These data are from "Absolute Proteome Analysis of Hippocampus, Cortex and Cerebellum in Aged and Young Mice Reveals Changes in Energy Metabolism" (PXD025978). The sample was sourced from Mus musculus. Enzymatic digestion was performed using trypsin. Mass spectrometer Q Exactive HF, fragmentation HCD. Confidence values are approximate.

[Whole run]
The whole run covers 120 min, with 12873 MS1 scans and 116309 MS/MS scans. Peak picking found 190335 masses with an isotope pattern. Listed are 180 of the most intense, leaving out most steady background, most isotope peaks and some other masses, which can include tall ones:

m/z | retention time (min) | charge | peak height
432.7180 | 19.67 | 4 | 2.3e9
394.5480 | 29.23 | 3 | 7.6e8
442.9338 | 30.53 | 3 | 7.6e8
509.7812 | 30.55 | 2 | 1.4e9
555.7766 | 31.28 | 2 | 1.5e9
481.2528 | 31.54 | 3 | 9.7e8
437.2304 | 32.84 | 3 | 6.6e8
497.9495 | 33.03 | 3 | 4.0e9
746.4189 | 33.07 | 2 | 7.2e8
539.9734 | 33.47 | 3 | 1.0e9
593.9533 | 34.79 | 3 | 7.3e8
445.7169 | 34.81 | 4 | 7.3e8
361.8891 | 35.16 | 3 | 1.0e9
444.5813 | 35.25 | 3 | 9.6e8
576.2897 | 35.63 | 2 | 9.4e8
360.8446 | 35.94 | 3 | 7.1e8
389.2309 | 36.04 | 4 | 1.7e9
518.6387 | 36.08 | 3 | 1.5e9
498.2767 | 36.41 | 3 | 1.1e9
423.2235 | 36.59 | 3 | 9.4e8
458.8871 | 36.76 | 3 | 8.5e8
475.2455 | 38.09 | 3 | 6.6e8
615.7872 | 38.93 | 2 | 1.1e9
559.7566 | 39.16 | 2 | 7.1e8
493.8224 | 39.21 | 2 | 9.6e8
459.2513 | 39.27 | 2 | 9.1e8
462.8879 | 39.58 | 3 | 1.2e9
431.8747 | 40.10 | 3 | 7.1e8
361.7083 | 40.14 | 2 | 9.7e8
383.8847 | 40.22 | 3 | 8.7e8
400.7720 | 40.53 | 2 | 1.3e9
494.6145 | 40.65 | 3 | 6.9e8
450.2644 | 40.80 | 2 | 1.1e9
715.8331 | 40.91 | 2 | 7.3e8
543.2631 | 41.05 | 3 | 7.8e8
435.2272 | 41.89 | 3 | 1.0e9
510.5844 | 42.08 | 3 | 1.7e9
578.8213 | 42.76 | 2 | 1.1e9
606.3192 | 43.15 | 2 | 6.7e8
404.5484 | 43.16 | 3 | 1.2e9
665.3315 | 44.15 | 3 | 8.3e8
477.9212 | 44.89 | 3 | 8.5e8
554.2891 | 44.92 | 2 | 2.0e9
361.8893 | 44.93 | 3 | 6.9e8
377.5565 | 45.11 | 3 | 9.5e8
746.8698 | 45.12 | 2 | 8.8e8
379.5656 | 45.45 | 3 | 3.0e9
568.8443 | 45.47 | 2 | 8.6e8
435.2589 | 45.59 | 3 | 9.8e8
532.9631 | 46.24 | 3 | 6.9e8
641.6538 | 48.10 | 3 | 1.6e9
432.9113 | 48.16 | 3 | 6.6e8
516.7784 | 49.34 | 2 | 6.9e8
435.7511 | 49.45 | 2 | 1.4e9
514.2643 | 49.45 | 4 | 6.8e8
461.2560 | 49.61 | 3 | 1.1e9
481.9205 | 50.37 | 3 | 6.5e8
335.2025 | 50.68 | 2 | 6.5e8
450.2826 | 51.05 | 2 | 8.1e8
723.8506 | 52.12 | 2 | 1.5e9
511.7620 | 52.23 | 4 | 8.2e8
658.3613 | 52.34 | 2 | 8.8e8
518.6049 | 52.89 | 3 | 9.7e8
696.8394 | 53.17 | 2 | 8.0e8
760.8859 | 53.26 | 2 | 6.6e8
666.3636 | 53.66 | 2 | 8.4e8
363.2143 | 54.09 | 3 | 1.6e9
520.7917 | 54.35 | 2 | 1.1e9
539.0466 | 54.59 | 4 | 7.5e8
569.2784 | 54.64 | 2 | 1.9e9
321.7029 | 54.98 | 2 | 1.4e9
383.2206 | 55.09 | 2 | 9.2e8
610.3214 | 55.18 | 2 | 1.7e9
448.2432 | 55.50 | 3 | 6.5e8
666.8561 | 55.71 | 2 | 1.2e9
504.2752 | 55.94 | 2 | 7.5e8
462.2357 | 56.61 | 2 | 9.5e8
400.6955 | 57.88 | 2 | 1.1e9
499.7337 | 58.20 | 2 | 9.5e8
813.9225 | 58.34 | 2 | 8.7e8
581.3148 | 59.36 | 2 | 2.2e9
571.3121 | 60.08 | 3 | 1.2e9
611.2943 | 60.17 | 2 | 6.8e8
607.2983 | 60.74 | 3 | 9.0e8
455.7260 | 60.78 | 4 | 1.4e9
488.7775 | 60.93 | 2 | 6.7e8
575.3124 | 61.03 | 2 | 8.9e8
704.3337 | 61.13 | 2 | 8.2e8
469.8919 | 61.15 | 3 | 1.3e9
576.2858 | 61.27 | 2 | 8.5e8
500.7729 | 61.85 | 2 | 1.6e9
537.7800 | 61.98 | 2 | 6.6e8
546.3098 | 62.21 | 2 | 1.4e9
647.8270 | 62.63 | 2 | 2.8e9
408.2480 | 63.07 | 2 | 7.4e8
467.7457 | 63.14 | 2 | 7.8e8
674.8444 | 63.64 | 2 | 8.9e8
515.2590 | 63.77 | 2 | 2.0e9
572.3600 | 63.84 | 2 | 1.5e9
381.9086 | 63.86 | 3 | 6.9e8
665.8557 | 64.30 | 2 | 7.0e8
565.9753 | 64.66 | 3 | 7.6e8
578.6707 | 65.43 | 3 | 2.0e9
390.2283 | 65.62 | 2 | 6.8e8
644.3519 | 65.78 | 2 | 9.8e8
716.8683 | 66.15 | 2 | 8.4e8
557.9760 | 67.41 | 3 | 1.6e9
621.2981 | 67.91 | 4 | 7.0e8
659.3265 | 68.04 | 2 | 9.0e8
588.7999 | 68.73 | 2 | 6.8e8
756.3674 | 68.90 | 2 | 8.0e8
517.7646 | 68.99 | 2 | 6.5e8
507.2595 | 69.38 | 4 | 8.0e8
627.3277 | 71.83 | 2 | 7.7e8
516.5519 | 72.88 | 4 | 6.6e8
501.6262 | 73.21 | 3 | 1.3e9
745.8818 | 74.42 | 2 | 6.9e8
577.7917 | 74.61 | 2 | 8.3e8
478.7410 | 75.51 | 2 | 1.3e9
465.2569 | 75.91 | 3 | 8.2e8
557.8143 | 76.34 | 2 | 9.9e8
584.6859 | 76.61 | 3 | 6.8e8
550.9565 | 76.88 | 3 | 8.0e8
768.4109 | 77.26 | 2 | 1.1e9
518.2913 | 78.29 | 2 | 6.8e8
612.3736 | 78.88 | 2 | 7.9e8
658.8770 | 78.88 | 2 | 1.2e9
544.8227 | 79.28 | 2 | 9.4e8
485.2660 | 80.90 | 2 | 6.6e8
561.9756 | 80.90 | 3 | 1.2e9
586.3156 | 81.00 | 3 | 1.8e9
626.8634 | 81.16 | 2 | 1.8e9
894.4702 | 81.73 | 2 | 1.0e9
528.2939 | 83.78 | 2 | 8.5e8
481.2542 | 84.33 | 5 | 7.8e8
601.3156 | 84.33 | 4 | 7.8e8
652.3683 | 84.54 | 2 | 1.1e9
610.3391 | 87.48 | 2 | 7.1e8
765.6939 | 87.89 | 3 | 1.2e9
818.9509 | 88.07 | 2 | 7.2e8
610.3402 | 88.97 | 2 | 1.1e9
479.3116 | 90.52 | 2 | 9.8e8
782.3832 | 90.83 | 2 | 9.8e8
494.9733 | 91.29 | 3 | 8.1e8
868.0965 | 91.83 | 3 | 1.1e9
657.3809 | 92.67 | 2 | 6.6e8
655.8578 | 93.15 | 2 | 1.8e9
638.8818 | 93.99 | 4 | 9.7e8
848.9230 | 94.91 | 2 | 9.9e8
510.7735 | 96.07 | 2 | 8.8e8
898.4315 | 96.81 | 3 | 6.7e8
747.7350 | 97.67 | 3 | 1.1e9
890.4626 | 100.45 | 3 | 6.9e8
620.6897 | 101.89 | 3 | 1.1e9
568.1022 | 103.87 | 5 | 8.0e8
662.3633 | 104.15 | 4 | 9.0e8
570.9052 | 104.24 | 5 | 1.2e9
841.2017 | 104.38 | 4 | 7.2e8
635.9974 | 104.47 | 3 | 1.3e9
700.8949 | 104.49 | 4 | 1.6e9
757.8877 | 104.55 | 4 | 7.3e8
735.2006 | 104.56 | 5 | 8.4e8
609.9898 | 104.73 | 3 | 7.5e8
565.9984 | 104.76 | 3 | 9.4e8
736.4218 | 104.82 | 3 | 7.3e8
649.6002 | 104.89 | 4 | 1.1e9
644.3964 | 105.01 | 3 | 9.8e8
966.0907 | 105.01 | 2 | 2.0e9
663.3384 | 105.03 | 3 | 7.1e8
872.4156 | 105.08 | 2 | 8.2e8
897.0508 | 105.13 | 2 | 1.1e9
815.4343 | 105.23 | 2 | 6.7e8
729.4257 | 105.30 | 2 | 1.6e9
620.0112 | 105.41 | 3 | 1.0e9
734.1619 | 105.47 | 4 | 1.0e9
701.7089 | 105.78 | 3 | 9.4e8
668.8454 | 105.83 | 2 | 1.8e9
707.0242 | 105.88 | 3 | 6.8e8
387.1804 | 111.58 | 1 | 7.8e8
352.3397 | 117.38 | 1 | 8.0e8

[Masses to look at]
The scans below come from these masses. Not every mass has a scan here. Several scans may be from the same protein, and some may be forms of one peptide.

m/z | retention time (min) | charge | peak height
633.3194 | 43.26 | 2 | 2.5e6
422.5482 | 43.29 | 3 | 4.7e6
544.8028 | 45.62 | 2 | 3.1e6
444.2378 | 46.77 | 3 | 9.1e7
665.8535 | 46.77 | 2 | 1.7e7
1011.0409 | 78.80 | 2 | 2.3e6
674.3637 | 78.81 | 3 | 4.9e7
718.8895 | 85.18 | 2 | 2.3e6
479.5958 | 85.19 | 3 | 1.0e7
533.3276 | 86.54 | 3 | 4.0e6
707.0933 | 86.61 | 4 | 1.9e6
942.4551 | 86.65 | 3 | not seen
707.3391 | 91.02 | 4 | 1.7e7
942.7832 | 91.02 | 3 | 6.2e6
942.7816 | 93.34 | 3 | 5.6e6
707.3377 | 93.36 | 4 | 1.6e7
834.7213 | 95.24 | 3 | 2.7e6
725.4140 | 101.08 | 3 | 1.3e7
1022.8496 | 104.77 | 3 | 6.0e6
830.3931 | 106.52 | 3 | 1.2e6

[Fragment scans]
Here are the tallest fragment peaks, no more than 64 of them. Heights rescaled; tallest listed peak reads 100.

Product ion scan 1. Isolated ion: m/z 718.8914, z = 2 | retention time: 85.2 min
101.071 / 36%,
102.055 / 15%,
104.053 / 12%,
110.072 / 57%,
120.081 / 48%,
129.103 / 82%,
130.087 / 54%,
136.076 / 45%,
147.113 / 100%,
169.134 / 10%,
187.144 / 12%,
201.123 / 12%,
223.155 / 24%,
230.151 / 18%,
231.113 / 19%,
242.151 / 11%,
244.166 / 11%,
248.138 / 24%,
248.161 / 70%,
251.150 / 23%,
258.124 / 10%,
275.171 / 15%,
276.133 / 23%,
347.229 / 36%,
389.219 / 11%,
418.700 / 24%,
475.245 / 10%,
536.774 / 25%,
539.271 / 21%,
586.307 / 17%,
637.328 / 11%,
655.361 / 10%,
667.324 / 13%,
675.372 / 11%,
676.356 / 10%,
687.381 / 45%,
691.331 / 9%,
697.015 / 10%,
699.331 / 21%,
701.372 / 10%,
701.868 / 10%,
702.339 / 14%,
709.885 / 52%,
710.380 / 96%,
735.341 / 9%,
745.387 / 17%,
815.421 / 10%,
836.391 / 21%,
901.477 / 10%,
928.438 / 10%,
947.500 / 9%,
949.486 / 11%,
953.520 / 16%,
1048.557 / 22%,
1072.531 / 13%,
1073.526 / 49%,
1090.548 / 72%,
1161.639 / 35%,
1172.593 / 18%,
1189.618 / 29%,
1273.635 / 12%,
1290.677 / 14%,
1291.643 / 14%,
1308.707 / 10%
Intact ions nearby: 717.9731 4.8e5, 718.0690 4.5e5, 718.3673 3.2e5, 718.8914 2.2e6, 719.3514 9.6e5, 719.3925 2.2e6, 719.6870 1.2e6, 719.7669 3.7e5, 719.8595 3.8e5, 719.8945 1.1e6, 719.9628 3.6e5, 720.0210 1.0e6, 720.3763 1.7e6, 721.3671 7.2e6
Fragment assignments: 147.113 [y1]; 248.161 [y2]; 347.229 [y3]; 745.387 [y6]; 1048.557 [y8]; 1161.639 [y9]; 1308.707 [y10]; 276.133 [b2]; 389.219 [b3]; 1090.548 [b8]; 1189.618 [b9]; 1290.677 [b10]; 129.103 [y1-18]; 130.087 [y1-17]; 230.151 [y2-18]; 258.124 [b2-18]; 1072.531 [b8-18]; 1073.526 [b8-17]; 536.774 [b8-18^2+]; 1172.593 [b9-17]; 586.307 [b9-18^2+]; 1273.635 [b10-17]; 637.328 [b10-17^2+]; 101.071 [a1]; 248.138 [a2]; 709.885 [p-18^2+]; 710.380 [p-17^2+]; 201.123 [internal-VT]; 120.081 [Imm-F]
Assignment: QFLFRPWDVTK 99%

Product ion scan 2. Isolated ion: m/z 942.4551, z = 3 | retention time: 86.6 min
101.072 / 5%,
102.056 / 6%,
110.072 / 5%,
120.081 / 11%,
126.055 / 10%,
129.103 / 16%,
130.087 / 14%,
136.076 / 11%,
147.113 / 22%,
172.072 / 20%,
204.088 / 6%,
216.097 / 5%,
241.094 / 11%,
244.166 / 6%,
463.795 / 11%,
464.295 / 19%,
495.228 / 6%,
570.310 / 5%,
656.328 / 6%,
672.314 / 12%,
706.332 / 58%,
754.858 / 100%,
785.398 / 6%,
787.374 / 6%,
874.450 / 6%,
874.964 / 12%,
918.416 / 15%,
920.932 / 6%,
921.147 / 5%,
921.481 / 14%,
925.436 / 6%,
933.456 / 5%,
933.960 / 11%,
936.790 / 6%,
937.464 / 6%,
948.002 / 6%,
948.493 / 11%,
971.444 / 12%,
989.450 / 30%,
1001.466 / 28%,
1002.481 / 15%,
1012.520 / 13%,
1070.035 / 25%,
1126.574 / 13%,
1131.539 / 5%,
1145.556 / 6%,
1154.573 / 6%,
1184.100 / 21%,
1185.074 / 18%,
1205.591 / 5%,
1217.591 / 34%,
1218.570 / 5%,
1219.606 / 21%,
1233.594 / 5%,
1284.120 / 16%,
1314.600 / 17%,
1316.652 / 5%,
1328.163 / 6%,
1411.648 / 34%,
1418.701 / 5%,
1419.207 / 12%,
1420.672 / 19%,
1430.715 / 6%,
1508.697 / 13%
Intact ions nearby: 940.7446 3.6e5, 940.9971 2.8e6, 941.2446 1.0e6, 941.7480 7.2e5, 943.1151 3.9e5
Fragment assignments: 147.113 [y1]; 672.314 [y6]; 785.398 [y7]; 948.002 [y16^2+]; 1012.520 [y17^2+]; 1070.035 [y18^2+]; 1126.574 [y19^2+]; 1219.606 [y21^2+]; 1284.120 [y22^2+]; 172.072 [b2]; 971.444 [b17^2+]; 129.103 [y1-18]; 130.087 [y1-17]; 241.094 [b3-18]; 101.072 [Imm-Q]; 102.056 [Imm-E]; 110.072 [Imm-H]; 136.076 [Imm-Y]
Assignment: NGSEADIDESLYSRQLYVLGHEAMK 99%

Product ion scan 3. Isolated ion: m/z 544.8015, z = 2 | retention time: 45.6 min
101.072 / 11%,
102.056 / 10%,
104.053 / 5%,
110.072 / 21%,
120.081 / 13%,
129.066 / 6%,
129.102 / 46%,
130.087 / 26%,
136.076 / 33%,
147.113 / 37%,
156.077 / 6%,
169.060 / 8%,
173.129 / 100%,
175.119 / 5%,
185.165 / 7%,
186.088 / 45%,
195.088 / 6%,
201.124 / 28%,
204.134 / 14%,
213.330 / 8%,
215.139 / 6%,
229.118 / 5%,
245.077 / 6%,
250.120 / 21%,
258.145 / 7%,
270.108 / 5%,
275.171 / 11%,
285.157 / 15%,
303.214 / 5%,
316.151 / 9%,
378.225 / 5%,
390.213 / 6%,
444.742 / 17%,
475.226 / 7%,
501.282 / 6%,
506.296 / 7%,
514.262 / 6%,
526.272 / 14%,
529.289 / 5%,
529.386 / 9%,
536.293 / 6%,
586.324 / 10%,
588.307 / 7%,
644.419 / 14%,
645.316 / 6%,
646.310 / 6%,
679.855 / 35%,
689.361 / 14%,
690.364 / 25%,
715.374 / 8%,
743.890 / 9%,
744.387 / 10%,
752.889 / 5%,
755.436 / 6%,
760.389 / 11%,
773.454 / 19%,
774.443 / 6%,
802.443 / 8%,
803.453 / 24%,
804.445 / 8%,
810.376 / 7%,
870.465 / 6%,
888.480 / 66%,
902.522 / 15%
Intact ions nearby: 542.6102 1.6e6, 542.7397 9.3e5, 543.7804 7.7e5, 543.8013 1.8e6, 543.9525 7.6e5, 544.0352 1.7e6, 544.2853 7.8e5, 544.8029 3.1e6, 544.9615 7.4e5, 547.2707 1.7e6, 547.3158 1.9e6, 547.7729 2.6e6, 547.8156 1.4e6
Fragment assignments: 147.113 [y1]; 303.214 [y2]; 529.386 [y4]; 773.454 [y6]; 888.480 [y7]; 444.742 [y7^2+]; 501.282 [y8^2+]; 201.124 [b2]; 316.151 [b3]; 129.102 [y1-18]; 130.087 [y1-17]; 755.436 [y6-18]; 378.225 [y6-18^2+]; 870.465 [y7-18]; 173.129 [a2]; 536.293 [p-17^2+]; 102.056 [Imm-E]
Assignment: SLDEDLIRK 99%

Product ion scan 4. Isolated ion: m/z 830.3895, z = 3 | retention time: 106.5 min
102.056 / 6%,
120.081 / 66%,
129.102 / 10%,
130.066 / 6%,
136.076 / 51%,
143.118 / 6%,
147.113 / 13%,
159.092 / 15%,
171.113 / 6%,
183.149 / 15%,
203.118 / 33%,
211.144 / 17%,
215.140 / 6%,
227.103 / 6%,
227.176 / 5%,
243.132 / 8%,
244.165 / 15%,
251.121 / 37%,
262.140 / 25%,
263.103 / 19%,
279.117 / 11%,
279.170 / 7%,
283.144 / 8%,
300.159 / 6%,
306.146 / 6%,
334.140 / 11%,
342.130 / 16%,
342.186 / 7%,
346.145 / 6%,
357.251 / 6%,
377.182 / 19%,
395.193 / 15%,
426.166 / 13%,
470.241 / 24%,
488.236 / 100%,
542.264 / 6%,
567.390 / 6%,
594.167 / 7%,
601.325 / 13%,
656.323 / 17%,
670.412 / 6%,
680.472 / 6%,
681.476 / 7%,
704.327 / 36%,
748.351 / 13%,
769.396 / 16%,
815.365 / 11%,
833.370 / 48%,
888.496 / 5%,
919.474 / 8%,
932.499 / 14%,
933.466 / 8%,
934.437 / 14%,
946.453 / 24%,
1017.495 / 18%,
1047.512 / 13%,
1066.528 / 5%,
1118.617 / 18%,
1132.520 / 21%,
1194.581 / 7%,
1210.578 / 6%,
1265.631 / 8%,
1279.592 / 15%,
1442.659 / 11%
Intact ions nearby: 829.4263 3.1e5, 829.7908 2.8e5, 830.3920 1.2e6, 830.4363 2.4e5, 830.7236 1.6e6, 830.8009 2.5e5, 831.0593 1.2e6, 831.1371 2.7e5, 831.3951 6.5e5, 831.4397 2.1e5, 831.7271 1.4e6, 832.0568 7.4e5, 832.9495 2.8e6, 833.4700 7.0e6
Fragment assignments: 147.113 [y1]; 262.140 [y2]; 488.236 [y4]; 601.325 [y5]; 704.327 [y6]; 833.370 [y7]; 946.453 [y8]; 1017.495 [y9]; 1132.520 [y10]; 1279.592 [y11]; 1442.659 [y12]; 279.117 [b2]; 748.351 [b6]; 934.437 [b7]; 1047.512 [b8]; 1210.578 [b9]; 129.102 [y1-18]; 815.365 [y7-18]; 251.121 [a2]; 183.149 [internal-PI-28]; 211.144 [internal-PI]; 215.140 [internal-LE-28]; 227.103 [internal-PE]; 243.132 [internal-LE]; 263.103 [internal-FD]; 334.140 [internal-FDA]; 342.130 [internal-PED]; 342.186 [internal-MPI]; 346.145 [internal-LEC]; 426.166 [internal-YFD]; 470.241 [internal-PIMQ]; 656.323 [internal-PIMQW]; 102.056 [Imm-E]; 120.081 [Imm-F]; 136.076 [Imm-Y]; 159.092 [Imm-W]
Assignment: FMPIMQWLYFDALECLPEDK 99%

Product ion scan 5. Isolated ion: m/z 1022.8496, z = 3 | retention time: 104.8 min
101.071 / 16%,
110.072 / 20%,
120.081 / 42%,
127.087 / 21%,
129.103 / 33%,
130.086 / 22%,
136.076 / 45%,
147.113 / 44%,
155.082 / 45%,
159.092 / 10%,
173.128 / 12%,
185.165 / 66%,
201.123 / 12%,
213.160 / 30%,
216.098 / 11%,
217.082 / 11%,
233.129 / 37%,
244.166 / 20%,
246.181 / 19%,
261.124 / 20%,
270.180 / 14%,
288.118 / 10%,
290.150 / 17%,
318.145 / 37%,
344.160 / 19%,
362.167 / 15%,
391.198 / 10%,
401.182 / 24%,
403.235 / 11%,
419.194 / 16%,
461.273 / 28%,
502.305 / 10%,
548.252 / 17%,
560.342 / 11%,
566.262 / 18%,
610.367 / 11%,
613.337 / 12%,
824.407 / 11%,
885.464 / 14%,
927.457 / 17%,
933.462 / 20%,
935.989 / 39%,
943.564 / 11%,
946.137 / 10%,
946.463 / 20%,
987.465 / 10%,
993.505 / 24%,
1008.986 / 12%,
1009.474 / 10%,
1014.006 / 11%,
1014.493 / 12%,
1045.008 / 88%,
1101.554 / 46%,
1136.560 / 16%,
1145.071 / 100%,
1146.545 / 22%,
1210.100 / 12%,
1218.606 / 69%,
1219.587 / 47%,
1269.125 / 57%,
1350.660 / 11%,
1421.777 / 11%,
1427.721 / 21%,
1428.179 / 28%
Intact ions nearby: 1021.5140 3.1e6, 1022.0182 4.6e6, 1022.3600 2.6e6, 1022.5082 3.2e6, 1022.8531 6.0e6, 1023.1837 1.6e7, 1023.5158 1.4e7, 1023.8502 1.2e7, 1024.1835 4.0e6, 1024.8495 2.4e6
Fragment assignments: 147.113 [y1]; 246.181 [y2]; 461.273 [y4]; 560.342 [y5]; 943.564 [y9]; 610.367 [y11^2+]; 1421.777 [y13]; 885.464 [y16^2+]; 935.989 [y17^2+]; 993.505 [y18^2+]; 1045.008 [y19^2+]; 1101.554 [y20^2+]; 1145.071 [y21^2+]; 1218.606 [y22^2+]; 1269.125 [y23^2+]; 1350.660 [y24^2+]; 213.160 [b2]; 270.180 [b3]; 129.103 [y1-18]; 130.086 [y1-17]; 1136.560 [y21-17^2+]; 1210.100 [y22-17^2+]; 613.337 [b6-18]; 185.165 [a2]; 127.087 [internal-GP-28]; 155.082 [internal-GP]; 173.128 [internal-SI-28]; 201.123 [internal-SI]; 216.098 [internal-SQ]; 217.082 [internal-DT]; 233.129 [internal-PY-28]; 261.124 [internal-PY]; 318.145 [internal-GPY]; 419.194 [internal-GPYT]; 101.071 [Imm-Q]; 120.081 [Imm-F]; 136.076 [Imm-Y]
Assignment: VLGPYTFSICDTSNFSDYIRGGIVSQVK 99%

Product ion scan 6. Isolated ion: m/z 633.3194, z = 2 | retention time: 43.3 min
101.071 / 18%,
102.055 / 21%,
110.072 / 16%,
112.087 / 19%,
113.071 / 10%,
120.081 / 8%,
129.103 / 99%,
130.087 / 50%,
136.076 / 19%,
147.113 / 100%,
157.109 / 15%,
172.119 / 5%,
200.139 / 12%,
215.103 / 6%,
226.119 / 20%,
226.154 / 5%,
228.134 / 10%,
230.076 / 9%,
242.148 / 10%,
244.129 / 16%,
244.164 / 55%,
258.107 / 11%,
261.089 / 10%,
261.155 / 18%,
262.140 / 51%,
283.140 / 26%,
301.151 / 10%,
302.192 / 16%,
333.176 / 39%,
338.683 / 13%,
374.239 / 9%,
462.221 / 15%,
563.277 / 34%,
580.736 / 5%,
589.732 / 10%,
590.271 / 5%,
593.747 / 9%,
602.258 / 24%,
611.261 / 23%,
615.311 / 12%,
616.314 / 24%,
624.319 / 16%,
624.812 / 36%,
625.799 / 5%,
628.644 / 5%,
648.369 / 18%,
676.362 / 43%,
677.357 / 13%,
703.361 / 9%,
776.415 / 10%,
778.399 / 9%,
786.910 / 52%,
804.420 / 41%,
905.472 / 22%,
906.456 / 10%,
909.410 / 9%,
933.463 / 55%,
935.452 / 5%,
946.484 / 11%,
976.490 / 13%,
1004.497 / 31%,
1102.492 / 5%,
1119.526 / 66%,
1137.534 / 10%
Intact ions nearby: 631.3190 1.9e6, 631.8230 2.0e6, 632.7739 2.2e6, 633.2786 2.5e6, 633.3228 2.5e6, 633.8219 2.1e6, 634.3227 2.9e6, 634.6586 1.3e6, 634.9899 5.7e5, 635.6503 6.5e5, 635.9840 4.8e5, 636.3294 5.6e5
Fragment assignments: 147.113 [y1]; 262.140 [y2]; 333.176 [y3]; 462.221 [y4]; 703.361 [y6]; 563.277 [b5]; 676.362 [b6]; 338.683 [b6^2+]; 804.420 [b7]; 933.463 [b8]; 1004.497 [b9]; 1119.526 [b10]; 129.103 [y1-18]; 130.087 [y1-17]; 244.129 [y2-18]; 1102.492 [b10-17]; 648.369 [a6]; 905.472 [a8]; 624.319 [p-18^2+]; 624.812 [p-17^2+]; 242.148 [internal-LQ]; 258.107 [internal-QE]; 101.071 [Imm-Q]; 102.055 [Imm-E]; 112.087 [Imm-R-17]; 120.081 [Imm-F]
Assignment: RAGFMLQEADK 99%

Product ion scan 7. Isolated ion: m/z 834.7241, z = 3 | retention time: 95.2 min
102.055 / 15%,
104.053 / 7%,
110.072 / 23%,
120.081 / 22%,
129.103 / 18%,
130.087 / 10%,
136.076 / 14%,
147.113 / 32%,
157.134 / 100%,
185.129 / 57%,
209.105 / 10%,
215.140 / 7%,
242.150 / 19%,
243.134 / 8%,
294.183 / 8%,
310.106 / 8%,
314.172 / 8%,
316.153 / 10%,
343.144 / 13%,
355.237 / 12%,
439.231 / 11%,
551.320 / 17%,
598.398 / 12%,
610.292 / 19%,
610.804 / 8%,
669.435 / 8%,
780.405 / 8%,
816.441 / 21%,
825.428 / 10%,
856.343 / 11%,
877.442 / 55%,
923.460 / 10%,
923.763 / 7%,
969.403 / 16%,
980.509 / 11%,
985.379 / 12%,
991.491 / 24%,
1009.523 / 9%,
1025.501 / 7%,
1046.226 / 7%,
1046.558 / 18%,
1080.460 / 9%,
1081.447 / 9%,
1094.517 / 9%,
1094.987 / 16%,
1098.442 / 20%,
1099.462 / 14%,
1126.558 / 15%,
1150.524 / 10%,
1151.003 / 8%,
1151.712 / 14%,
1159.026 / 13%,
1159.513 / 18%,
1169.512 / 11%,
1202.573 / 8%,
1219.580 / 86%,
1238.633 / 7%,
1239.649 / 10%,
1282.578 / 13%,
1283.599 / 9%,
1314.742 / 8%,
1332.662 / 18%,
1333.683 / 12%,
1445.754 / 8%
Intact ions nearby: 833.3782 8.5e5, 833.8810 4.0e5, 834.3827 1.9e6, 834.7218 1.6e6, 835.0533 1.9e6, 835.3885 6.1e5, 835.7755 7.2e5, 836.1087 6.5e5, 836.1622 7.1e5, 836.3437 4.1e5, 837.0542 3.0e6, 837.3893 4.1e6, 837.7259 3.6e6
Fragment assignments: 147.113 [y1]; 294.183 [y2]; 551.320 [y5]; 877.442 [y8]; 439.231 [y8^2+]; 991.491 [y9]; 1219.580 [y11]; 610.292 [y11^2+]; 1332.662 [y12]; 1445.754 [y13]; 1159.026 [y21^2+]; 185.129 [b2]; 314.172 [b3]; 1169.512 [b11]; 1282.578 [b12]; 129.103 [y1-18]; 130.087 [y1-17]; 1202.573 [y11-17]; 1150.524 [y21-17^2+]; 157.134 [a2]; 215.140 [internal-LE-28]; 243.134 [internal-LE]; 343.144 [internal-PMN]; 102.055 [Imm-E]; 104.053 [Imm-M]; 110.072 [Imm-H]; 120.081 [Imm-F]
Assignment: ALENDADCSHLLPMNPNDGSLFK as its M+1 isotope 90%

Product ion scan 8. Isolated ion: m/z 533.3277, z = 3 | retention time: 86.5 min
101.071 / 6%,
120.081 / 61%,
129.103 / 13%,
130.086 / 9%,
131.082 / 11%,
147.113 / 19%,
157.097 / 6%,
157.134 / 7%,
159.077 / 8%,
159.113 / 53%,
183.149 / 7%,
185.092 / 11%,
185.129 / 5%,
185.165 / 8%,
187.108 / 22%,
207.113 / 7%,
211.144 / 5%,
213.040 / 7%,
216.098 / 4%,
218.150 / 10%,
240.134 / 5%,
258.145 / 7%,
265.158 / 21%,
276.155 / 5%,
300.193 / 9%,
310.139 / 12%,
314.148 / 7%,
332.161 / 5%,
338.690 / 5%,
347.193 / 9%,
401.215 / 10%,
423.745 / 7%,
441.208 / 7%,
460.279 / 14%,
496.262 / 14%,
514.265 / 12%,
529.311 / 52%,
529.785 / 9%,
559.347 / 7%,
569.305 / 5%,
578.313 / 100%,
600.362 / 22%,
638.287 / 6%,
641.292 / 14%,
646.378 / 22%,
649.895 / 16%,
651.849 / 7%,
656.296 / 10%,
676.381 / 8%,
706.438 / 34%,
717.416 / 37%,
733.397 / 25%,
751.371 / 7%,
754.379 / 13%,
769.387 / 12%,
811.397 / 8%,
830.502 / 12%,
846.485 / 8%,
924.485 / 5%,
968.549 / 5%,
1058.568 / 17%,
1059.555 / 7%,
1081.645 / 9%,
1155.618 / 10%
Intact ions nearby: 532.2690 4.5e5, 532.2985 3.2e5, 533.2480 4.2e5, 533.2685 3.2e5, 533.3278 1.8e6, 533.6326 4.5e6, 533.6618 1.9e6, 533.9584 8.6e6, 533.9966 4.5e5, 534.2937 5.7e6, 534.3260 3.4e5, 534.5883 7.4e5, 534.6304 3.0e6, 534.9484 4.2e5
Fragment assignments: 147.113 [y1]; 218.150 [y2]; 460.279 [y4]; 559.347 [y5]; 600.362 [y12^2+]; 649.895 [y13^2+]; 706.438 [y14^2+]; 187.108 [b2]; 300.193 [b3]; 129.103 [y1-18]; 130.086 [y1-17]; 159.113 [a2]; 240.134 [internal-SGL-18]; 258.145 [internal-SGL]
Assignment: SVLVSGLRGLGVEIAK 90%

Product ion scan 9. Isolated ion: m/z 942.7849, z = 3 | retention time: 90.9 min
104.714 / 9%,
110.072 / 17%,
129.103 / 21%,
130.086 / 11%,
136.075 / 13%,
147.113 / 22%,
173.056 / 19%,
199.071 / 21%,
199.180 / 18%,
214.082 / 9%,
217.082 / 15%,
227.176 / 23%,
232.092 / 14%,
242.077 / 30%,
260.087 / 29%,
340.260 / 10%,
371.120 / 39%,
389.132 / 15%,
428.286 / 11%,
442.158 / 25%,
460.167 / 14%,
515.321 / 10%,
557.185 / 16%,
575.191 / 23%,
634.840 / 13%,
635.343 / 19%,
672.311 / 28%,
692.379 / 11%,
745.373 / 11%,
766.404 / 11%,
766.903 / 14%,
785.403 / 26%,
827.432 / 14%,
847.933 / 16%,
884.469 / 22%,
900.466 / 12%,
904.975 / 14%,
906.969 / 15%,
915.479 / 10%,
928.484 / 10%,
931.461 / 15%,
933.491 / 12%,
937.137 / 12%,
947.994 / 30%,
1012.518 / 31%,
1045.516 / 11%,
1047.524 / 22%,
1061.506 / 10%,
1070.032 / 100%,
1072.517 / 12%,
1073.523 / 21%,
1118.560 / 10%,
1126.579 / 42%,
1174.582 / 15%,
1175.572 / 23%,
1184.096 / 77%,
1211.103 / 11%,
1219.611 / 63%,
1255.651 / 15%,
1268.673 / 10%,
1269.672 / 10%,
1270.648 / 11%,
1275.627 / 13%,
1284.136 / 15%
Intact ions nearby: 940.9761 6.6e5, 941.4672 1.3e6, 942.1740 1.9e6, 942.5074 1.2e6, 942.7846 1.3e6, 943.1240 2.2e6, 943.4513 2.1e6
Against scan 2, this peptide measures about 0.99 Da heavier. Recurring here: that scan's y6, y7, y16^2+, y17^2+, y18^2+, y19^2+, y21^2+ and y22^2+. Moved by the same mass: that scan's b2 to 173.056.
Fragment assignments: 147.113 [y1]; 672.311 [y6]; 785.403 [y7]; 884.469 [y8]; 1047.524 [y9]; 766.404 [y13^2+]; 847.933 [y14^2+]; 947.994 [y16^2+]; 1012.518 [y17^2+]; 1070.032 [y18^2+]; 1126.579 [y19^2+]; 1184.096 [y20^2+]; 1219.611 [y21^2+]; 1284.136 [y22^2+]; 173.056 [b2]; 260.087 [b3]; 389.132 [b4]; 460.167 [b5]; 575.191 [b6]; 129.103 [y1-18]; 130.086 [y1-17]; 1270.648 [y11-18]; 1061.506 [y18-17^2+]; 1175.572 [y20-17^2+]; 1211.103 [y21-17^2+]; 1275.627 [y22-17^2+]; 242.077 [b3-18]; 371.120 [b4-18]; 442.158 [b5-18]; 557.185 [b6-18]; 232.092 [a3]; 199.071 [internal-SE-18]; 217.082 [internal-SE]; 110.072 [Imm-H]; 136.075 [Imm-Y]; 766.903 [y13^2+ isotope]
Assignment: N(+0.98)GSEADIDESLYSRQLYVLGHEAMK 99%

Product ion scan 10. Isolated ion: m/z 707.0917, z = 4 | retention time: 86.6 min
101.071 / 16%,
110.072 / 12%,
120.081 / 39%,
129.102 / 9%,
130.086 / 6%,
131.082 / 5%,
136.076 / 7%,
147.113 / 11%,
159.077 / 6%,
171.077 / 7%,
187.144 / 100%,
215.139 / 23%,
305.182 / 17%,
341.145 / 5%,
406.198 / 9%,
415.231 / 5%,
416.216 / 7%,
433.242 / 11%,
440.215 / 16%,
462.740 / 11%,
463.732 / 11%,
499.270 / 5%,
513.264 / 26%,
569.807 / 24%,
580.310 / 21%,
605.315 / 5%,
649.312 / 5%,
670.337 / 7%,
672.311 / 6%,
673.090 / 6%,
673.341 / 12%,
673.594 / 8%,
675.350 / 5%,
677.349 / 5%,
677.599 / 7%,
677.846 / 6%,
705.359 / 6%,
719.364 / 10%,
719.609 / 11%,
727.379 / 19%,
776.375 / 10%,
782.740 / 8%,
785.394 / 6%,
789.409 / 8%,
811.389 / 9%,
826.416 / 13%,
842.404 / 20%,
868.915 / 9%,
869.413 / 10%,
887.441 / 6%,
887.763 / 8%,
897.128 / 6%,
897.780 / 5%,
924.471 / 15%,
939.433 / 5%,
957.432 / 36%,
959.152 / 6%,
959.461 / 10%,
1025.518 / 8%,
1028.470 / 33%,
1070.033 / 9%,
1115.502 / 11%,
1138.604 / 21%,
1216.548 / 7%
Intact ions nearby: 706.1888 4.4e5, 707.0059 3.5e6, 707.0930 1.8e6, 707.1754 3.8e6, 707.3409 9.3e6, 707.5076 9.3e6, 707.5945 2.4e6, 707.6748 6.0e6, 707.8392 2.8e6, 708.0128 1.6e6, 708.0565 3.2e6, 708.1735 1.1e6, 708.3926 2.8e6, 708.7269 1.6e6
Same neutral mass as scan 2, at another charge and at about the same time. Shared peaks include scan 2's y1, y6, y7 and y18^2+.
Fragment assignments: 147.113 [y1]; 672.311 [y6]; 785.394 [y7]; 675.350 [y17^3+]; 1070.033 [y18^2+]; 129.102 [y1-18]; 130.086 [y1-17]; 101.071 [Imm-Q]; 110.072 [Imm-H]; 136.076 [Imm-Y]
Assignment: NGSEADIDESLYSRQLYVLGHEAMK 60% / other 40%

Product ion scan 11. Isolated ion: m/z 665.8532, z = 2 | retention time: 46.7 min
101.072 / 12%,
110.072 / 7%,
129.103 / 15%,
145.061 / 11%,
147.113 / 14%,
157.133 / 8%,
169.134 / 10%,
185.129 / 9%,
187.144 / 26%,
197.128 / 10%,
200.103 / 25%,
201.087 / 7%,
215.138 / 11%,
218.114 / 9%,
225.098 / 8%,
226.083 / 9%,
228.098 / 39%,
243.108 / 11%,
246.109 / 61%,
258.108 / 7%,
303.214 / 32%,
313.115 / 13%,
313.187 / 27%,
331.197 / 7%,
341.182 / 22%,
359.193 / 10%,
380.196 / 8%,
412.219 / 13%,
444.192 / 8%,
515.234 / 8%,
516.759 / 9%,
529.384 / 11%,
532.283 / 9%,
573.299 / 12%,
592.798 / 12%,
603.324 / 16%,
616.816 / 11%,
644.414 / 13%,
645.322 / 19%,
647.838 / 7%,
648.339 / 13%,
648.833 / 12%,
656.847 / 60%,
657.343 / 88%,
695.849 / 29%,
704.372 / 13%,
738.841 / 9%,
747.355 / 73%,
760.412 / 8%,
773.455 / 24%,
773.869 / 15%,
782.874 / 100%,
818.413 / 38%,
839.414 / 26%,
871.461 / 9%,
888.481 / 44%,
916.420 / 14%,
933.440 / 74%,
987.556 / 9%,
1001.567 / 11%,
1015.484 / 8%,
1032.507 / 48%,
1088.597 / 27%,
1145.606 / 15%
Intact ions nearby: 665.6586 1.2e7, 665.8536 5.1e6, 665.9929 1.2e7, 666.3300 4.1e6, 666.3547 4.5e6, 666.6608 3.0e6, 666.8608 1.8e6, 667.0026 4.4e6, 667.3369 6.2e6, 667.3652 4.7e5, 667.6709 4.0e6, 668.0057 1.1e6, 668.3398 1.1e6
Relative to scan 3, this peptide measures about 242.10 Da heavier. Shared peaks include that scan's y1, y2, y4, y6 and y7.
Fragment assignments: 147.113 [y1]; 303.214 [y2]; 529.384 [y4]; 644.414 [y5]; 773.455 [y6]; 888.481 [y7]; 1001.567 [y8]; 1088.597 [y9]; 243.108 [b2]; 592.798 [b10^2+]; 129.103 [y1-18]; 871.461 [y7-17]; 225.098 [b2-18]; 226.083 [b2-17]; 313.115 [b3-17]; 101.072 [a1]; 656.847 [p-18^2+]; 657.343 [p-17^2+]
Assignment: QNSLDEDLIRK 99%

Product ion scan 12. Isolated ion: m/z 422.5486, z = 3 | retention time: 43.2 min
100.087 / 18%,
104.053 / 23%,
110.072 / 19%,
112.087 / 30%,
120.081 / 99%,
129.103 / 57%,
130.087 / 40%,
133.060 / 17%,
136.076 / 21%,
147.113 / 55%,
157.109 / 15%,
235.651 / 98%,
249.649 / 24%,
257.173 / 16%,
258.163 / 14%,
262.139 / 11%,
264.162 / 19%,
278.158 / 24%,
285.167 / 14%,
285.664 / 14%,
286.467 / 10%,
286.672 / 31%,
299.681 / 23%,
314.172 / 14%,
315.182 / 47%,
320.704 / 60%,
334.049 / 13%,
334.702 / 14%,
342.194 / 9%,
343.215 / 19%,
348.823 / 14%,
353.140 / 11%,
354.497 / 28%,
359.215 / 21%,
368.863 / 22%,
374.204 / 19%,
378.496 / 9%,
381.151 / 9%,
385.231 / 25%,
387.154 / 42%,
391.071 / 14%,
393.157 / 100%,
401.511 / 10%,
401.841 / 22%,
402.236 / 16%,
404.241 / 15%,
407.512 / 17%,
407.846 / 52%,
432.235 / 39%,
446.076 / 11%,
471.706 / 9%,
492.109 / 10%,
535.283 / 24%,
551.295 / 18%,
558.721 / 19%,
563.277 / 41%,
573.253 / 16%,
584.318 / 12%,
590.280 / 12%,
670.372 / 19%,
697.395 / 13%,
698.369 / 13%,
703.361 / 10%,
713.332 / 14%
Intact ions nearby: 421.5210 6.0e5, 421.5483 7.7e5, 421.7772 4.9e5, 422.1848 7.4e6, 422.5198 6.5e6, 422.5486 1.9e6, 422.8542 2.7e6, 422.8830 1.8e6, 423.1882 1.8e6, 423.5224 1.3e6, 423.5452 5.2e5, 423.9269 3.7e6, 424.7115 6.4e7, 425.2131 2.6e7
The same neutral mass as scan 6, in a different charge state and at about the same time. Shared peaks include that scan's b5, y1, y2 and y6.
Fragment assignments: 147.113 [y1]; 262.139 [y2]; 590.280 [y5]; 703.361 [y6]; 285.167 [b3]; 432.235 [b4]; 563.277 [b5]; 129.103 [y1-18]; 130.087 [y1-17]; 573.253 [y5-17]; 257.173 [a3]; 404.241 [a4]; 535.283 [a5]; 104.053 [Imm-M]; 112.087 [Imm-R-17]; 120.081 [Imm-F]
Assignment: RAGFMLQEADK 99%

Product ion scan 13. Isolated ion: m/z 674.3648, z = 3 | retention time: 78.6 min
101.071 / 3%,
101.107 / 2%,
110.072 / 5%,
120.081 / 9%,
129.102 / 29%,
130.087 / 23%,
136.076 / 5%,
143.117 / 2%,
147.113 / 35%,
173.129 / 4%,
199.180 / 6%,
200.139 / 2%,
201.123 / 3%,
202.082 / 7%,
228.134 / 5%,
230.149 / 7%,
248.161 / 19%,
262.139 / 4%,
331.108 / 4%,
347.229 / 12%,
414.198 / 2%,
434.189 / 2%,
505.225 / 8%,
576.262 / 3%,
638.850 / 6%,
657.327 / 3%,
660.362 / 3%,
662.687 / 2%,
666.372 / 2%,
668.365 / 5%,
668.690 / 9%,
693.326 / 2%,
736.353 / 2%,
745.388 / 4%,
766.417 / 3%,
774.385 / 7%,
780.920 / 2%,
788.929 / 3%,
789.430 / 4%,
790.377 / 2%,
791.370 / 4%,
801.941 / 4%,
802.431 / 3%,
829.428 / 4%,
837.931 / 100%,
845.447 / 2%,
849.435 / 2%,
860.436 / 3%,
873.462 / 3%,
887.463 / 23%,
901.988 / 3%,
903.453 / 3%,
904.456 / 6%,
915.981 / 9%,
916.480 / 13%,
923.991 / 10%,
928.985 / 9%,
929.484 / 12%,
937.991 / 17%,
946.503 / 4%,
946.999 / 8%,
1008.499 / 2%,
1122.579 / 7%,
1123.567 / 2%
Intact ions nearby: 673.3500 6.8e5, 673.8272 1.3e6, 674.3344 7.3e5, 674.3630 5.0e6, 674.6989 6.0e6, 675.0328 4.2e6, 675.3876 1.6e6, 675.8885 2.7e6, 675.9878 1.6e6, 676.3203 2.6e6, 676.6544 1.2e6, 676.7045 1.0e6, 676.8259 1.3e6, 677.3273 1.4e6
Relative to scan 1, the neutral mass is about 584.30 Da heavier. The peaks in common include scan 1's y1, y2, y3 and y6. Moved by the same mass: scan 1's b2 to 860.436 (b7 here).
Fragment assignments: 147.113 [y1]; 248.161 [y2]; 347.229 [y3]; 745.388 [y6]; 202.082 [b2]; 860.436 [b7]; 638.850 [b10^2+]; 837.931 [b13^2+]; 887.463 [b14^2+]; 937.991 [b15^2+]; 129.102 [y1-18]; 130.087 [y1-17]; 230.149 [y2-18]; 845.447 [y13-17^2+]; 901.988 [y14-17^2+]; 928.985 [b15-18^2+]; 668.365 [p-18^3+]; 668.690 [p-17^3+]; 173.129 [internal-VT-28]; 200.139 [internal-NL-28]; 201.123 [internal-VT]; 228.134 [internal-NL]; 101.071 [Imm-Q]; 101.107 [Imm-K]; 120.081 [Imm-F]; 929.484 [b15-18^2+ isotope]
Assignment: SNLNRQFLFRPWDVTK 90%

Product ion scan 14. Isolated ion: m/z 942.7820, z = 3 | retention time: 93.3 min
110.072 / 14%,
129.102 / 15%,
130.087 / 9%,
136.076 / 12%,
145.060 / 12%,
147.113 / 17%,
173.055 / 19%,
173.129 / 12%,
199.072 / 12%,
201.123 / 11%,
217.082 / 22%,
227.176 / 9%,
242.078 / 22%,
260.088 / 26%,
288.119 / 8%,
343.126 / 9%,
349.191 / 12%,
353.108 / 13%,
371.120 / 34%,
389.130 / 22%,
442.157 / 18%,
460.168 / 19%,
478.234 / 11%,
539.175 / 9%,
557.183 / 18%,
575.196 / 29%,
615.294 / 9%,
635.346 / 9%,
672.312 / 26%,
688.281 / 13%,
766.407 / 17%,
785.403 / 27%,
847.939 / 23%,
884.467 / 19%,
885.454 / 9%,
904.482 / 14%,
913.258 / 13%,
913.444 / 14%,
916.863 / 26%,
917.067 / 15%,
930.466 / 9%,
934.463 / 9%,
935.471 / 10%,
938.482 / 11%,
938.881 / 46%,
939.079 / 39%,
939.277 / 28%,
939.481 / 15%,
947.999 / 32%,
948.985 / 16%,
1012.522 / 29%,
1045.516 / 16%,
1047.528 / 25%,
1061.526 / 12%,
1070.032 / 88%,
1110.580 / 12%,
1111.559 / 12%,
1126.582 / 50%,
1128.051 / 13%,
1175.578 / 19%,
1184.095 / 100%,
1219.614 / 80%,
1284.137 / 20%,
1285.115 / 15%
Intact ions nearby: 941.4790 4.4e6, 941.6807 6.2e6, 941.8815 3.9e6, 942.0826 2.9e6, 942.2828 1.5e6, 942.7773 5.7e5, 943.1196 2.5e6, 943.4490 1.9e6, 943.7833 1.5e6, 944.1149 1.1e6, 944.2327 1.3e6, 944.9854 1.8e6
The same precursor as scan 9, but 2 min later. Recurring here: that scan's y14^2+, y16^2+, y17^2+, y18^2+, y19^2+, y20^2+, y21^2+ and y22^2+.
Fragment assignments: 147.113 [y1]; 349.191 [y3]; 478.234 [y4]; 615.294 [y5]; 672.312 [y6]; 785.403 [y7]; 884.467 [y8]; 1047.528 [y9]; 766.407 [y13^2+]; 847.939 [y14^2+]; 904.482 [y15^2+]; 947.999 [y16^2+]; 1012.522 [y17^2+]; 1070.032 [y18^2+]; 1126.582 [y19^2+]; 1184.095 [y20^2+]; 1219.614 [y21^2+]; 1284.137 [y22^2+]; 173.055 [b2]; 260.088 [b3]; 389.130 [b4]; 460.168 [b5]; 575.196 [b6]; 688.281 [b7]; 129.102 [y1-18]; 130.087 [y1-17]; 939.481 [y16-17^2+]; 1061.526 [y18-17^2+]; 1175.578 [y20-17^2+]; 242.078 [b3-18]; 371.120 [b4-18]; 442.157 [b5-18]; 557.183 [b6-18]; 145.060 [a2]; 173.129 [internal-SL-28]; 199.072 [internal-SE-18]; 201.123 [internal-SL]; 217.082 [internal-SE]; 288.119 [internal-SEA]; 110.072 [Imm-H]; 136.076 [Imm-Y]
Assignment: N(+0.98)GSEADIDESLYSRQLYVLGHEAMK 99%

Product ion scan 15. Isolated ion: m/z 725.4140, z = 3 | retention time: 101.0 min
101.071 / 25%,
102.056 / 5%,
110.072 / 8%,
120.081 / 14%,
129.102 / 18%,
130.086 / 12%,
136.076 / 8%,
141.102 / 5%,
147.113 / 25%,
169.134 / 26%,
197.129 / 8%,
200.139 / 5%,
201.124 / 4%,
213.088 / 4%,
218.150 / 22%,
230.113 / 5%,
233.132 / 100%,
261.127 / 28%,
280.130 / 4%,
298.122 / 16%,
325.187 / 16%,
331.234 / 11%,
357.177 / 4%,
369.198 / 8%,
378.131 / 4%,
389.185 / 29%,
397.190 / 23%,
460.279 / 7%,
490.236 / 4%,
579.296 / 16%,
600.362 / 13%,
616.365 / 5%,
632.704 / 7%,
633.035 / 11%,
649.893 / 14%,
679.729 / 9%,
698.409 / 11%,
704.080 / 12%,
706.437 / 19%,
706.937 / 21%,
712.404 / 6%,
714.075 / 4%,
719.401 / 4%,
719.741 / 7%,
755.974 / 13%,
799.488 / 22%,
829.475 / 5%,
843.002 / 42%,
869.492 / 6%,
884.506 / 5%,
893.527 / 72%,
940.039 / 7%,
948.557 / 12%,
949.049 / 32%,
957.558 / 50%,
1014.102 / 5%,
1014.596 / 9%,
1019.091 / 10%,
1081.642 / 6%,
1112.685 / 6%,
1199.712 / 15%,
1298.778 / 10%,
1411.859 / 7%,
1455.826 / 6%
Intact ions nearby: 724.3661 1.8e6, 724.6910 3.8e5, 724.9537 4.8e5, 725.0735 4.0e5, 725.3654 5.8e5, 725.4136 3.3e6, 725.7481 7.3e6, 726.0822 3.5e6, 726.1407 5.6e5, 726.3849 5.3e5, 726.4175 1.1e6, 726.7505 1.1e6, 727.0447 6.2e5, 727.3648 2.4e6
Relative to scan 8, this peptide measures about 576.26 Da heavier. The peaks in common include scan 8's y1, y2, y4, y12^2+, y13^2+ and y14^2+.
Fragment assignments: 147.113 [y1]; 218.150 [y2]; 331.234 [y3]; 460.279 [y4]; 616.365 [y6]; 1112.685 [y11]; 1199.712 [y12]; 600.362 [y12^2+]; 1298.778 [y13]; 649.893 [y13^2+]; 1411.859 [y14]; 706.437 [y14^2+]; 755.974 [y15^2+]; 799.488 [y16^2+]; 843.002 [y17^2+]; 893.527 [y18^2+]; 957.558 [y19^2+]; 1014.102 [y20^2+]; 261.127 [b2]; 389.185 [b3]; 490.236 [b4]; 129.102 [y1-18]; 130.086 [y1-17]; 200.139 [y2-18]; 201.124 [y2-17]; 948.557 [y19-18^2+]; 949.049 [y19-17^2+]; 197.129 [b2-64]; 325.187 [b3-64]; 233.132 [a2]; 704.080 [p-64^3+]; 719.401 [p-18^3+]; 719.741 [p-17^3+]; 230.113 [internal-QT]; 101.071 [Imm-Q]; 102.056 [Imm-E]; 706.937 [y14^2+ isotope]; 1014.596 [y20^2+ isotope]
Assignment: M(+15.99)LQTSSVLVSGLRGLGVEIAK 99%

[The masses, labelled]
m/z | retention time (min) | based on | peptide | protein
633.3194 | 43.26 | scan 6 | RAGFMLQEADK | Pls1
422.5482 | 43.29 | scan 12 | RAGFMLQEADK | Pls1
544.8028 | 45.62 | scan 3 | SLDEDLIRK | Uba1
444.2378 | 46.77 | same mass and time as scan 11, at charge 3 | QNSLDEDLIRK | Uba1
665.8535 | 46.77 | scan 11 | QNSLDEDLIRK | Uba1
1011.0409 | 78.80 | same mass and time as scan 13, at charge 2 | SNLNRQFLFRPWDVTK | Uba1
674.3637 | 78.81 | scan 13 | SNLNRQFLFRPWDVTK | Uba1
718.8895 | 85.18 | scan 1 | QFLFRPWDVTK | Uba1
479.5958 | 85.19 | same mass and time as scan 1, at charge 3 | QFLFRPWDVTK | Uba1
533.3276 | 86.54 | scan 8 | SVLVSGLRGLGVEIAK | Uba1
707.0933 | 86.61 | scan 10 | NGSEADIDESLYSRQLYVLGHEAMK (uncertain) | Uba1, if the peptide is right
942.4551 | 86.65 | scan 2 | NGSEADIDESLYSRQLYVLGHEAMK | Uba1
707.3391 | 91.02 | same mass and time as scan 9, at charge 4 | N(+0.98)GSEADIDESLYSRQLYVLGHEAMK | Uba1
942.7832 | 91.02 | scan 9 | N(+0.98)GSEADIDESLYSRQLYVLGHEAMK | Uba1
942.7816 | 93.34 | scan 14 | N(+0.98)GSEADIDESLYSRQLYVLGHEAMK | Uba1
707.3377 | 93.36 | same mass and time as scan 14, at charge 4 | N(+0.98)GSEADIDESLYSRQLYVLGHEAMK | Uba1
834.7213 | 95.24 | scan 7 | ALENDADCSHLLPMNPNDGSLFK as its M+1 isotope | Pls1
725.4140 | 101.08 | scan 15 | M(+15.99)LQTSSVLVSGLRGLGVEIAK | Uba1
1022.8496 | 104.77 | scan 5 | VLGPYTFSICDTSNFSDYIRGGIVSQVK | Uba1
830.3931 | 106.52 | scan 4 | FMPIMQWLYFDALECLPEDK | Uba1

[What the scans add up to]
- Scans 1, 2, 3, 4, 5, 8, 9, 11, 13, 14 and 15: 9 peptides of Ubiquitin-like modifier-activating enzyme 1 (Uba1, Q02053). These scans cover residues 44-89, 269-296, 375-385, 417-436 and 511-526 of its 1058 residues. Scan 10 may belong here too.
- Scans 6, 7 and 12: 2 peptides of Plastin-1 (Pls1, Q3V0K9). These scans cover residues 135-157 and 335-345 of its 630 residues.